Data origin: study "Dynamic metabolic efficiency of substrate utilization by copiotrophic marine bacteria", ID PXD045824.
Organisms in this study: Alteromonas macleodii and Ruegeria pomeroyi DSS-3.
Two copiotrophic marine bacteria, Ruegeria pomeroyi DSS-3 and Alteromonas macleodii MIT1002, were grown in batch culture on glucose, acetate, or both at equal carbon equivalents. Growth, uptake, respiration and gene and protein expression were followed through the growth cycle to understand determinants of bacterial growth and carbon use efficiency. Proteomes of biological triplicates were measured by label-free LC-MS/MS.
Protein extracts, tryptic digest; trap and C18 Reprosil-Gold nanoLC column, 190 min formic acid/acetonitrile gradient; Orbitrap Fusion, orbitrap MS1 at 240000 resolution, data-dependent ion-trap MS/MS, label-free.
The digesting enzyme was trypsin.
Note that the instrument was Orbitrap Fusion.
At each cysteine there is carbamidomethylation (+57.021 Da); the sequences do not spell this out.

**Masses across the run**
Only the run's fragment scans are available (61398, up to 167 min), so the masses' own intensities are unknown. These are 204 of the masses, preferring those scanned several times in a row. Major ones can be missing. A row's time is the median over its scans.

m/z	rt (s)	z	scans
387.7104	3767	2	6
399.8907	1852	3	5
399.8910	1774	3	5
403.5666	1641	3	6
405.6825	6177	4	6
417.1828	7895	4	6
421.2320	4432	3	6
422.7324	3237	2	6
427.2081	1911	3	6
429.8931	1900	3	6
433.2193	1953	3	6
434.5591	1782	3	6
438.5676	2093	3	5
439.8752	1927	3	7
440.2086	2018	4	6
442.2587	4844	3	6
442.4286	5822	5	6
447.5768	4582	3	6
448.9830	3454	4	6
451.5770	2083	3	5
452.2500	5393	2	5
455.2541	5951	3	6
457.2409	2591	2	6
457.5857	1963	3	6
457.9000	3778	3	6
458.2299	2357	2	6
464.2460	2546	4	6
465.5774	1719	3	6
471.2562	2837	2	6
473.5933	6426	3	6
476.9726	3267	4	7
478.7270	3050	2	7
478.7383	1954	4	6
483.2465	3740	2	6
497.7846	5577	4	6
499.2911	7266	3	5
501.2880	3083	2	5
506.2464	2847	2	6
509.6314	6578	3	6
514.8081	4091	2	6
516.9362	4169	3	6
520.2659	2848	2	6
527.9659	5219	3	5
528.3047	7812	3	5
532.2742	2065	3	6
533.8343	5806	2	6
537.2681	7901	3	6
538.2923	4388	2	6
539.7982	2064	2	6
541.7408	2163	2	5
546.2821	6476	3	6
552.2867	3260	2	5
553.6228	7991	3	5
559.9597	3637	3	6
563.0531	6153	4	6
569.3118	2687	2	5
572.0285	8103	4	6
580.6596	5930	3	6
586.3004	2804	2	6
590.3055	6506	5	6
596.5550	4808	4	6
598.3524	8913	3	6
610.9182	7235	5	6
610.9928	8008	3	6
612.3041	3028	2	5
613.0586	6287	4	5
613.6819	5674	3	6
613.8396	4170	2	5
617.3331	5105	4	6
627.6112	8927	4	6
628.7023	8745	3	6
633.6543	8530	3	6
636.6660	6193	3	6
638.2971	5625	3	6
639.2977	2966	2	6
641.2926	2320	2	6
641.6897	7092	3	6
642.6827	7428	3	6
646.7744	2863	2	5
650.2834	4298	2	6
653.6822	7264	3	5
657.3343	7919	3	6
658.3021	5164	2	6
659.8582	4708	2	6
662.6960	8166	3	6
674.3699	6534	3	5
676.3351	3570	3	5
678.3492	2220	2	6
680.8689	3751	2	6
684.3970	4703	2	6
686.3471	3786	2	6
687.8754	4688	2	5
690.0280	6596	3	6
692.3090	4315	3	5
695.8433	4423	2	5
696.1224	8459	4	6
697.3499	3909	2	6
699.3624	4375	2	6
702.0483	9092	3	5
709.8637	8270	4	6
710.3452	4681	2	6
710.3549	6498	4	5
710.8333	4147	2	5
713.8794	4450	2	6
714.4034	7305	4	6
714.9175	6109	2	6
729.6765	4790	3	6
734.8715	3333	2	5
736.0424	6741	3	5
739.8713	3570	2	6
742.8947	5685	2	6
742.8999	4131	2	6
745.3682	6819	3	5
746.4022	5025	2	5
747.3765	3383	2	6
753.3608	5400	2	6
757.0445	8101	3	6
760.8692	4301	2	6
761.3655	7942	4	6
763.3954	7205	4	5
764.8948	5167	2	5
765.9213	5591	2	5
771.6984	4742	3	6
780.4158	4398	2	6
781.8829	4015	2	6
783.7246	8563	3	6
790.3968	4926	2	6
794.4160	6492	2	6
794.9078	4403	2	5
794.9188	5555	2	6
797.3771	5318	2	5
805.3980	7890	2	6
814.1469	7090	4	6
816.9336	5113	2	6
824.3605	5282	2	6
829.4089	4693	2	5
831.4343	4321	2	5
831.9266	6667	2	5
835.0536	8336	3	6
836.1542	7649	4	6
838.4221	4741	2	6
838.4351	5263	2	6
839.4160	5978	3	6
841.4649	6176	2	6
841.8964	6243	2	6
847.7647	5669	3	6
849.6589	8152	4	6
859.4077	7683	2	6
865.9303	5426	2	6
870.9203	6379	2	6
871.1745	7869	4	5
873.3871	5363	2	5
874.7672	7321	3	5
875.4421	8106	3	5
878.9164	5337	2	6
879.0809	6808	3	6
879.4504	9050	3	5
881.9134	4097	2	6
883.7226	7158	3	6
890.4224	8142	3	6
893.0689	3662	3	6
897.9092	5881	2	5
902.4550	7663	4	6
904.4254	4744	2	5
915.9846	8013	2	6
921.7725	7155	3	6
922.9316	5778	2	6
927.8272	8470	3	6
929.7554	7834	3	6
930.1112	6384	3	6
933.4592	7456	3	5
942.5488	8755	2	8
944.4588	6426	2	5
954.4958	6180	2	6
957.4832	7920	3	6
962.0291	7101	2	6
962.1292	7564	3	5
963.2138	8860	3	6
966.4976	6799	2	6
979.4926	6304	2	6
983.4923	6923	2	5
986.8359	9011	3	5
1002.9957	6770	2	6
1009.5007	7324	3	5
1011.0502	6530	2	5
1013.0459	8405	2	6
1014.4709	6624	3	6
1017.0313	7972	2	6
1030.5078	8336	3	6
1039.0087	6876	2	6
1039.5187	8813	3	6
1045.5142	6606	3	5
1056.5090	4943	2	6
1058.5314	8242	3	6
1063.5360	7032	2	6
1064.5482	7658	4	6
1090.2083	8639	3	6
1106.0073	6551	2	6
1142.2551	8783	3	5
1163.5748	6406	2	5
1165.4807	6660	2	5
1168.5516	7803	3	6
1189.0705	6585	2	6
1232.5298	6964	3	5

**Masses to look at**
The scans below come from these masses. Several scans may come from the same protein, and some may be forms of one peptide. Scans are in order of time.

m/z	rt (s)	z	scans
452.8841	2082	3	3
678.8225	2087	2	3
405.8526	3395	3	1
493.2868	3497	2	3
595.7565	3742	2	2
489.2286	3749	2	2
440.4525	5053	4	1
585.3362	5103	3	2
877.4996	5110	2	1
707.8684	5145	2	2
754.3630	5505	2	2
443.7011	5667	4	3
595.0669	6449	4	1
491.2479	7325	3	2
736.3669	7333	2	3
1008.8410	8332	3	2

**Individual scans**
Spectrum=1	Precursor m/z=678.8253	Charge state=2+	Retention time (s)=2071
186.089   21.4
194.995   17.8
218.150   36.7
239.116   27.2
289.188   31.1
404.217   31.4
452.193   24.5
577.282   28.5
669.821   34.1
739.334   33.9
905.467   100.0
Annotation: 218.150 (y2), 289.188 (y3), 404.217 (y4), 905.467 (y9), 186.089 (b2), 452.193 (b4), 739.334 (b7), 577.282 (y11-H2O 2+), 669.821 (precursor-H2O 2+), 239.116 (internal HT)
Leading candidate: GQEHTSVVDDAAK - confident
Protein: ATP synthase epsilon chain (atpC, Q5LNP2)

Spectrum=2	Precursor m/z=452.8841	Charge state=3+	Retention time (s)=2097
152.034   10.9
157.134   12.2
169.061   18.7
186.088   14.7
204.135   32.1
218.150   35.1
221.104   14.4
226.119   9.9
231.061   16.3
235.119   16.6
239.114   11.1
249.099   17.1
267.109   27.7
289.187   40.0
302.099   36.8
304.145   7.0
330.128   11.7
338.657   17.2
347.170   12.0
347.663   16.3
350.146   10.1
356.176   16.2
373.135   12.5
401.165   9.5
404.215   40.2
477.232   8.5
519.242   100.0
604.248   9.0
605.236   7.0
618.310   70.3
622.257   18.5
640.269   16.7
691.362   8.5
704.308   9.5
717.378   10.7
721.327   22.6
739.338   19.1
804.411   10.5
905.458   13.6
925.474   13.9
Same neutral mass as scan 1, at another charge and at about the same time. Recurring here: scan 1's b2, b7, y2, y3, y4 and y9.
Annotation: 218.150 (y2), 289.187 (y3), 404.215 (y4), 519.242 (y5), 618.310 (y6), 717.378 (y7), 804.411 (y8), 905.458 (y9), 186.088 (b2), 640.269 (b6), 739.338 (b7), 169.061 (b2-NH3), 622.257 (b6-H2O), 721.327 (b7-H2O), 221.104 (internal HT-H2O), 231.061 (internal DD), 239.114 (internal HT), 249.099 (internal EH-H2O), 267.109 (internal EH), 302.099 (internal DDA), 330.128 (internal VDD), 373.135 (internal DDAA), 401.165 (internal VDDA)
Leading candidate: GQEHTSVVDDAAK - confident
Protein: ATP synthase epsilon chain (atpC, Q5LNP2)

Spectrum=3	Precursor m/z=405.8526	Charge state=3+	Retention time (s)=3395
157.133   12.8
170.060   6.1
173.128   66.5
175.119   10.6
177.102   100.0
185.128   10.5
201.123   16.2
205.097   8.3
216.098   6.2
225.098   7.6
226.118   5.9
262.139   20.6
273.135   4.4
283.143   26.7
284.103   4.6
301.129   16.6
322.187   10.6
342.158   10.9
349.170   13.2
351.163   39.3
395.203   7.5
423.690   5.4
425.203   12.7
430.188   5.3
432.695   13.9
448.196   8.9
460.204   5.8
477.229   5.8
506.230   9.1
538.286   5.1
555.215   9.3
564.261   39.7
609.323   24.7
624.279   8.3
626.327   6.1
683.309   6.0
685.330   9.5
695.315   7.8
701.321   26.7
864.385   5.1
Annotation: 262.139 (y2), 349.170 (y3), 477.229 (y4), 564.261 (y5), 701.321 (y6), 351.163 (y6 2+), 864.385 (y7), 432.695 (y7 2+), 506.230 (y8 2+), 205.097 (b2), 460.204 (y4-NH3), 683.309 (y6-H2O), 342.158 (y6-H2O 2+), 423.690 (y7-H2O 2+), 177.102 (a2), 216.098 (internal SQ), 225.098 (internal HS), 273.135 (internal YH-CO), 301.129 (internal YH), 448.196 (internal FYH)
Leading candidate: GFFYHSQSDK - confident
Protein: EVE domain-containing protein (SPO3857, Q5LLR4)

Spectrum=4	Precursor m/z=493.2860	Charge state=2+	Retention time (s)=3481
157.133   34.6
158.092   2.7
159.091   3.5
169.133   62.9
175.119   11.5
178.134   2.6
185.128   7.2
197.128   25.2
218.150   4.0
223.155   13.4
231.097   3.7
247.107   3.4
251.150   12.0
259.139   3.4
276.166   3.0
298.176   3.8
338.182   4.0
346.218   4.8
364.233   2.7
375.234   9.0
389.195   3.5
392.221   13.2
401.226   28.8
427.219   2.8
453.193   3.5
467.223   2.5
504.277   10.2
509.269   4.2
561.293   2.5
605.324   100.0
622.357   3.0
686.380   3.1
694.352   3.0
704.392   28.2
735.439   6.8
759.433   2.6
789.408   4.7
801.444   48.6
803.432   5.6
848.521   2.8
Annotation: 175.119 (y1), 276.166 (y2), 375.234 (y3), 504.277 (y4), 605.324 (y5), 704.392 (y6), 801.444 (y7), 401.226 (y7 2+), 185.128 (b2), 158.092 (y1-NH3), 259.139 (y2-NH3), 686.380 (y6-H2O), 392.221 (y7-H2O 2+), 157.133 (a2), 169.133 (internal PV-CO), 197.128 (internal PV), 231.097 (internal TE), 298.176 (internal PVT), 427.219 (internal PVTE)
Leading candidate: AIPVTEVTR - confident
Protein: ATP synthase epsilon chain (atpC, Q5LNP2)
Further peaks fit a co-eluting peptide: HLIIYGAAK (2+, m/z 493.29): 218.150 (y2), 251.150 (b2), 364.233 (b3), 509.269 (y5), 622.357 (y6), 735.439 (y7), 848.521 (y8)

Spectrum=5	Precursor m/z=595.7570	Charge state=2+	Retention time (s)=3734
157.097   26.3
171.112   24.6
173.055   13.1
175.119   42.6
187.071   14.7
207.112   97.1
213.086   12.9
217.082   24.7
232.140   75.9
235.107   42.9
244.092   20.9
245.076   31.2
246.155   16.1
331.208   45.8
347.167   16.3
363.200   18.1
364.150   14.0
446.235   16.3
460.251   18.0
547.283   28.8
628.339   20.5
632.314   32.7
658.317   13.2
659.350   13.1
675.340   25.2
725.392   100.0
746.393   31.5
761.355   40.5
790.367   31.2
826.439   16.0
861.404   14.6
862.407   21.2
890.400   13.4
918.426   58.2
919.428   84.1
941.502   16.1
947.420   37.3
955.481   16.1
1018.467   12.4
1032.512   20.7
Annotation: 175.119 (y1), 331.208 (y3), 446.235 (y4), 632.314 (y5), 761.355 (y6), 890.400 (y7), 947.420 (y8), 173.055 (b2), 244.092 (b3)
Leading candidate: GDAGEEWDGVR - confident
Protein: EVE domain-containing protein (SPO3857, Q5LLR4)
Further peaks fit a co-eluting peptide: GVLGADQSIDGR (2+, m/z 594.30): 157.097 (b2), 232.140 (y2), 347.167 (y3), 460.251 (y4), 547.283 (y5), 675.340 (y6), 790.367 (y7), 861.404 (y8), 918.426 (y9)

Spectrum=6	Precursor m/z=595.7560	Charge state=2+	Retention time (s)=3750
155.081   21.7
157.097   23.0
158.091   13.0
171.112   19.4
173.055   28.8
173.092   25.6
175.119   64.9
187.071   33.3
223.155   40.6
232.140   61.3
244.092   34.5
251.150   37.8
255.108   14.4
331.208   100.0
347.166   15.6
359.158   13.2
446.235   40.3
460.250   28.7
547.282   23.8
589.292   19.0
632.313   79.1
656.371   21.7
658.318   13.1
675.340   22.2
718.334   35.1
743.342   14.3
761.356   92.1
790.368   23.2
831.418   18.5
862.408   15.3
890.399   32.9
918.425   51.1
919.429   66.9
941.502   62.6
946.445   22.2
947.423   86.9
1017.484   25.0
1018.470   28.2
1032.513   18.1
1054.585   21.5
The same precursor as scan 5 and at about the same time. Recurring here: that scan's b3, y1, y3, y4, y5, y6, y7 and y8.
Annotation: 175.119 (y1), 331.208 (y3), 446.235 (y4), 632.313 (y5), 761.356 (y6), 890.399 (y7), 947.423 (y8), 173.055 (b2), 244.092 (b3), 158.091 (y1-NH3), 743.342 (y6-H2O), 187.071 (internal DA)
Leading candidate: GDAGEEWDGVR - confident
Protein: EVE domain-containing protein (SPO3857, Q5LLR4)
Further peaks fit a co-eluting peptide: GVLGADQSIDGR (2+, m/z 594.30): 157.097 (b2), 232.140 (y2), 347.166 (y3), 460.250 (y4), 547.282 (y5), 675.340 (y6), 790.368 (y7), 918.425 (y9)

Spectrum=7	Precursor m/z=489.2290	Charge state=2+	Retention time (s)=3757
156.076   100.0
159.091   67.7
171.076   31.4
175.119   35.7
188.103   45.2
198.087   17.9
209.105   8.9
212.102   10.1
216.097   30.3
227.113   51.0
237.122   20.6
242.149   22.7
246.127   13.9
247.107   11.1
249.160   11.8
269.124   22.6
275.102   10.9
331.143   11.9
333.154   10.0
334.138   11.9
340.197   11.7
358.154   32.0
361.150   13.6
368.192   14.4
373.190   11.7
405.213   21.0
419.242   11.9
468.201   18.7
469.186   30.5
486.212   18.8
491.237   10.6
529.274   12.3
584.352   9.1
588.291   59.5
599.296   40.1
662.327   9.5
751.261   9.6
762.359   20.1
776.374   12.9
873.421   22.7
Annotation: nothing assigned
Leading candidate: unknown

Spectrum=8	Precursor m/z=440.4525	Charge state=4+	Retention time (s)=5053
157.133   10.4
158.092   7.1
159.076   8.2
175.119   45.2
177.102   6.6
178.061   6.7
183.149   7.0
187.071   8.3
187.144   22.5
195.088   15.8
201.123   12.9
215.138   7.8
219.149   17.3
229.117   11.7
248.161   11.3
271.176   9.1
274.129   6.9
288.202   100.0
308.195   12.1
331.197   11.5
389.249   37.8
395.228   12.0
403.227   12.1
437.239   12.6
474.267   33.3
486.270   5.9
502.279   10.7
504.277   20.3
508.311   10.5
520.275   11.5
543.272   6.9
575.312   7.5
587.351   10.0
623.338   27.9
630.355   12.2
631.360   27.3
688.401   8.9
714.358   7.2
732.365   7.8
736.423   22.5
Annotation: nothing assigned
Leading candidate: none found

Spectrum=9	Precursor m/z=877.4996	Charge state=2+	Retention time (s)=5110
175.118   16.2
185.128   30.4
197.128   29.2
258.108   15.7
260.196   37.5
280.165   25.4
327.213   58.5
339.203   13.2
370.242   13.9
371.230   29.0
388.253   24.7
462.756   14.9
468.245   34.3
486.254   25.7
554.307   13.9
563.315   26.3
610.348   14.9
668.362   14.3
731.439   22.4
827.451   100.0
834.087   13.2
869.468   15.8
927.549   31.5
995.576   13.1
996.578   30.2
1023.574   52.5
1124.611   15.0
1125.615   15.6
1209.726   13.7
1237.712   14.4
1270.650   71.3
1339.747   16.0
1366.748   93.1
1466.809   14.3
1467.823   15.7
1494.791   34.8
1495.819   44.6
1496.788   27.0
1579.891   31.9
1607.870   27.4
Annotation: 260.196 (y2), 388.253 (y3), 927.549 (y8), 327.213 (b3), 827.451 (b7), 462.756 (b8 2+), 1023.574 (b9), 1124.611 (b10), 1237.712 (b11), 1366.748 (b12), 1494.791 (b13), 1607.870 (b14), 370.242 (y3-H2O), 371.230 (y3-NH3), 554.307 (b5-NH3), 610.348 (b11-H2O 2+), 995.576 (a9), 1466.809 (a13), 1579.891 (a14), 197.128 (internal PV), 258.108 (internal EQ), 668.362 (internal PVTLEQ), 1125.615 (b10 M+1), 1467.823 (a13 M+1)
Leading candidate: AVRPFQQPVTLEQIK - confident
Protein: EVE domain-containing protein (SPO3857, Q5LLR4)

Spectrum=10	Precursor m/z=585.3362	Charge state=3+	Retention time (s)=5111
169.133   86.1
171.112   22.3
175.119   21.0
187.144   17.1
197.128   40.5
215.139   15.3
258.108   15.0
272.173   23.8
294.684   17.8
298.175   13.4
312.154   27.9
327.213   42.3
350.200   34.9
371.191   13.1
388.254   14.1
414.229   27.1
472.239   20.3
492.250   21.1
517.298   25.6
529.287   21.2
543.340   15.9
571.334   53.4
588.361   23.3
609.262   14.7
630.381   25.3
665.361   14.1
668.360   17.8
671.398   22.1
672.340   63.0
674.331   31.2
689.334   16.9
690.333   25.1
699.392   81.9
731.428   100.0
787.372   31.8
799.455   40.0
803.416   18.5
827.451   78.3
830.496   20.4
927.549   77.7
Same neutral mass as scan 9, at another charge and at about the same time. The peaks in common include that scan's b3, b7, y3 and y8.
Annotation: 388.254 (y3), 517.298 (y4), 630.381 (y5), 731.428 (y6), 830.496 (y7), 927.549 (y8), 171.112 (b2), 327.213 (b3), 571.334 (b5), 699.392 (b6), 350.200 (b6 2+), 827.451 (b7), 414.229 (b7 2+), 543.340 (a5), 671.398 (a6), 799.455 (a7), 169.133 (internal PV-CO), 187.144 (internal TL-CO), 197.128 (internal PV), 215.139 (internal TL), 258.108 (internal EQ), 298.175 (internal PVT), 371.191 (internal LEQ), 472.239 (internal TLEQ), 529.287 (internal RPFQ), 668.360 (internal PVTLEQ)
Leading candidate: AVRPFQQPVTLEQIK - confident
Protein: EVE domain-containing protein (SPO3857, Q5LLR4)

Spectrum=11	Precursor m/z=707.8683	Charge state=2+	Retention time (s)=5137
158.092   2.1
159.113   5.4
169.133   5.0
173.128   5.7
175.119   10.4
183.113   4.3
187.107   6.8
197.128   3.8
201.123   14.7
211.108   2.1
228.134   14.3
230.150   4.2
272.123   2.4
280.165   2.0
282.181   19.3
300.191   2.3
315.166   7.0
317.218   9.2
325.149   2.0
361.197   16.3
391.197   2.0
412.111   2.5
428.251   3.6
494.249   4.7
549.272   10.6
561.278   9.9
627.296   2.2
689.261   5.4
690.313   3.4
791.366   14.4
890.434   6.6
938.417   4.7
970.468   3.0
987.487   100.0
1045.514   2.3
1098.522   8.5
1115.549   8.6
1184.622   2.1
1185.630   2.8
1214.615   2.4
Annotation: 175.119 (y1), 361.197 (y2), 561.278 (y4), 690.313 (y5), 791.366 (y6), 890.434 (y7), 987.487 (y8), 494.249 (y8 2+), 1115.549 (y9), 1214.615 (y10), 201.123 (b2), 300.191 (b3), 428.251 (b4), 158.092 (y1-NH3), 970.468 (y8-NH3), 1098.522 (y9-NH3), 549.272 (y9-H2O 2+), 183.113 (b2-H2O), 282.181 (b3-H2O), 173.128 (a2), 159.113 (internal SV-CO), 169.133 (internal PV-CO), 187.107 (internal SV), 197.128 (internal PV), 228.134 (internal VQ), 315.166 (internal SVQ), 627.296 (internal PVTEAE)
Leading candidate: LSVQPVTEAEWR - confident
Protein: EVE domain-containing protein (SPO3857, Q5LLR4)

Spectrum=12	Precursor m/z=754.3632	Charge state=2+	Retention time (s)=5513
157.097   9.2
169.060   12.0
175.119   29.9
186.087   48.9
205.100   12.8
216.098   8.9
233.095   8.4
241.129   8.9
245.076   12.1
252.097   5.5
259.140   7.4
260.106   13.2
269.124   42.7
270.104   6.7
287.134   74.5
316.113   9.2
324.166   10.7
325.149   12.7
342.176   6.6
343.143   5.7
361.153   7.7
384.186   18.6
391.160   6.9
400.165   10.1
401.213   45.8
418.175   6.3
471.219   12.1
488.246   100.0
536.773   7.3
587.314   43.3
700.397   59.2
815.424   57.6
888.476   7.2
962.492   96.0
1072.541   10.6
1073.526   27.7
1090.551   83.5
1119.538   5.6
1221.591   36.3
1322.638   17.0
Annotation: 175.119 (y1), 401.213 (y3), 488.246 (y4), 587.314 (y5), 700.397 (y6), 815.424 (y7), 962.492 (y8), 1090.551 (y9), 1221.591 (y10), 1322.638 (y11), 186.087 (b2), 287.134 (b3), 418.175 (b4), 384.186 (y3-NH3), 471.219 (y4-NH3), 1072.541 (y9-H2O), 1073.526 (y9-NH3), 536.773 (y9-H2O 2+), 169.060 (b2-NH3), 269.124 (b3-H2O), 270.104 (b3-NH3), 400.165 (b4-H2O), 259.140 (a3), 205.100 (internal TM-CO), 216.098 (internal NT), 233.095 (internal TM), 260.106 (internal MQ), 343.143 (internal TMQ-H2O), 361.153 (internal TMQ), 391.160 (internal QFD)
Leading candidate: ANTMQFDLVSPER - confident
Protein: ATP synthase epsilon chain (atpC, Q5LNP2)

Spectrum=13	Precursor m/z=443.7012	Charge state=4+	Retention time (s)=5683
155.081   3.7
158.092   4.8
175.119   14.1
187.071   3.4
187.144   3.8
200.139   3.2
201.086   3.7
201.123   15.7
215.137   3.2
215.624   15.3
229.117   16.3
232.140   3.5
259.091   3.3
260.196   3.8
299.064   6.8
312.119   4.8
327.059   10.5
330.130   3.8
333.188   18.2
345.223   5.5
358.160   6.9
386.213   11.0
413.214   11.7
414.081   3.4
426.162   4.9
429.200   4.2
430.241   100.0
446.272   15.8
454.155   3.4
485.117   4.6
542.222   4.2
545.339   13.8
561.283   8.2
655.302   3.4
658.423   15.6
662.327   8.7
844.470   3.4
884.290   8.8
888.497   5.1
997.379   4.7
Annotation: nothing assigned
Leading candidate: no confident match

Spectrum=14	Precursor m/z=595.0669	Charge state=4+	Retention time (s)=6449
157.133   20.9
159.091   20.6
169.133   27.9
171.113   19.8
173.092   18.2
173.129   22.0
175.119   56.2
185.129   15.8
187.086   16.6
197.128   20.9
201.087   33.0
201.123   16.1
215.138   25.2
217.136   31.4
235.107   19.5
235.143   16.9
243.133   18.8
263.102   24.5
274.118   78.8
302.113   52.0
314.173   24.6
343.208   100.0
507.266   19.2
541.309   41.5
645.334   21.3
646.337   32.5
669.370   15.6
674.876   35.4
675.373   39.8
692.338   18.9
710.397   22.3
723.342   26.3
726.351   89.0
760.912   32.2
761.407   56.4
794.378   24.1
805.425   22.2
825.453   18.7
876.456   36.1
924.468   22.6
Annotation: nothing assigned
Leading candidate: no peptide assigned
Part of the spectrum fits: RFDTATLALATDAFNR (3+, m/z 594.98): 175.119 (y1), 507.266 (y4), 692.338 (b6), 723.342 (y6), 794.378 (y7), 805.425 (b7), 876.456 (b8)

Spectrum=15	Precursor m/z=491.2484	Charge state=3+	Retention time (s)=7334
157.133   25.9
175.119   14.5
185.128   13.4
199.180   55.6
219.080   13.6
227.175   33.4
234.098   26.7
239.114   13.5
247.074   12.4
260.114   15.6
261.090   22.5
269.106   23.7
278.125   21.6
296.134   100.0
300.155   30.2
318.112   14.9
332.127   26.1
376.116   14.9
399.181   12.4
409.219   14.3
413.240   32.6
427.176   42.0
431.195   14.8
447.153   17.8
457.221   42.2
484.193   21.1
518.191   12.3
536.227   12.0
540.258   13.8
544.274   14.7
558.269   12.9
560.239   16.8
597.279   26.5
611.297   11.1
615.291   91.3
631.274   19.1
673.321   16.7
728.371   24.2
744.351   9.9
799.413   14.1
Annotation: 457.221 (y4), 558.269 (y5), 615.291 (y6), 728.371 (y7), 799.413 (y8), 227.175 (b2), 413.240 (b4), 544.274 (b5), 673.321 (b6), 744.351 (b7), 540.258 (y5-H2O), 597.279 (y6-H2O), 199.180 (a2), 278.125 (internal GTH-H2O), 296.134 (internal GTH), 300.155 (internal LAD), 318.112 (internal ADM), 332.127 (internal MEA), 376.116 (internal DME), 409.219 (internal LGTH), 427.176 (internal GTHM), 431.195 (internal LADM), 447.153 (internal ADME)
Leading candidate: LLADMEALGTHMGL - confident
Protein: ATP synthase epsilon chain (atpC, Q5LNP2)

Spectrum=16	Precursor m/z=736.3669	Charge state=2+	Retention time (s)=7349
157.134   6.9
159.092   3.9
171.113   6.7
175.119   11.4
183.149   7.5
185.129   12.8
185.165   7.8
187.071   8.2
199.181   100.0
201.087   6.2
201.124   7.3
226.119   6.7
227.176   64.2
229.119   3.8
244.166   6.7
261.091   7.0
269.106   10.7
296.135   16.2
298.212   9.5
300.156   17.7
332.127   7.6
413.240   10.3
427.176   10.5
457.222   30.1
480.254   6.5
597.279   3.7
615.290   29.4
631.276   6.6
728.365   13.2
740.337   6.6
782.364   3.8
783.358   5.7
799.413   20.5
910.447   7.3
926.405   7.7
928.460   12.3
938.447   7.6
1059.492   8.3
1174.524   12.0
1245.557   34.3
Same neutral mass as scan 15, at another charge and at about the same time. Shared peaks include that scan's b2, b4, y4, y6 and y8.
Annotation: 457.222 (y4), 615.290 (y6), 799.413 (y8), 928.460 (y9), 1059.492 (y10), 1174.524 (y11), 1245.557 (y12), 227.176 (b2), 298.212 (b3), 413.240 (b4), 171.113 (y2-H2O), 597.279 (y6-H2O), 910.447 (y9-H2O), 199.181 (a2), 157.134 (internal LA-CO), 185.129 (internal LA), 187.071 (internal AD), 201.087 (internal EA), 261.091 (internal ME), 269.106 (internal HM), 296.135 (internal GTH), 300.156 (internal LAD), 332.127 (internal MEA), 427.176 (internal GTHM)
Leading candidate: LLADMEALGTHMGL - confident
Protein: ATP synthase epsilon chain (atpC, Q5LNP2)

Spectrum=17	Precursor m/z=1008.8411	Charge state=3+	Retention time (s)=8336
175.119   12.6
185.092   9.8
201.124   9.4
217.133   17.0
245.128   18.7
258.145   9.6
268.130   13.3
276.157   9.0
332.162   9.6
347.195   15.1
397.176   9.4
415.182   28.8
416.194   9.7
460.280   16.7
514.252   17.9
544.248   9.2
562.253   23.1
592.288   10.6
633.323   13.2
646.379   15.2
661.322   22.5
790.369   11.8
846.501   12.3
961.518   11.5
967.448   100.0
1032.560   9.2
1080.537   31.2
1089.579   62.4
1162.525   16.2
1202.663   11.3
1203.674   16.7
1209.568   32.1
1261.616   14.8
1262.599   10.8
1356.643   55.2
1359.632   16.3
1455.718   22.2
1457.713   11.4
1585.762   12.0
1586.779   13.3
Annotation: 276.157 (y2), 347.195 (y3), 460.280 (y4), 646.379 (y6), 846.501 (y8), 961.518 (y9), 1032.560 (y10), 1089.579 (y11), 1202.663 (y12), 1162.525 (b11), 1261.616 (b12), 268.130 (b3-H2O), 201.124 (a2), 258.145 (a3), 1203.674 (y12 M+1)
Leading candidate: VEGPEGTSEYLVTGGFAQIGADSLSVLAEK - probable
Protein: ATP synthase epsilon chain (atpC, Q5LNP2)
Further peaks fit a co-eluting peptide: FPSTEVFELPFMMTNAR (2+, m/z 1008.98): 175.119 (y1), 245.128 (b2), 332.162 (b3), 562.253 (b5), 592.288 (y5), 661.322 (b6), 967.448 (y8), 1080.537 (y9), 1356.643 (y11), 1455.718 (y12)

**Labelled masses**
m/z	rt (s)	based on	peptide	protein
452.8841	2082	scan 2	GQEHTSVVDDAAK	atpC
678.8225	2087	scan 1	GQEHTSVVDDAAK	atpC
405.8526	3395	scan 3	GFFYHSQSDK	EVE domain-containing protein (Q5LLR4)
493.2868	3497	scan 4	AIPVTEVTR	atpC
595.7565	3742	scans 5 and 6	GDAGEEWDGVR	EVE domain-containing protein (Q5LLR4)
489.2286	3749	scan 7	no label	-
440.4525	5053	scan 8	no label	-
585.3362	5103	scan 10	AVRPFQQPVTLEQIK	EVE domain-containing protein (Q5LLR4)
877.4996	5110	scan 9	AVRPFQQPVTLEQIK	EVE domain-containing protein (Q5LLR4)
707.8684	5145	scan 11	LSVQPVTEAEWR	EVE domain-containing protein (Q5LLR4)
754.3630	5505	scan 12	ANTMQFDLVSPER	atpC
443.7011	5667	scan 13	no label	-
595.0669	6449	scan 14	no label	-
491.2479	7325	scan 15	LLADMEALGTHMGL	atpC
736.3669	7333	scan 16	LLADMEALGTHMGL	atpC
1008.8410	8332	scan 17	VEGPEGTSEYLVTGGFAQIGADSLSVLAEK	atpC

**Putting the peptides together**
- Scans 1, 2, 4, 12, 15, 16 and 17: 5 peptides of ATP synthase epsilon chain (atpC, Q5LNP2). These scans cover residues 2-14, 53-91 and 110-136 of its 136 residues.
- Scans 3, 5, 6, 9, 10 and 11: 4 peptides of EVE domain-containing protein (SPO3857, Q5LLR4). These scans cover residues 22-32, 49-58, 88-102 and 118-129 of its 140 residues.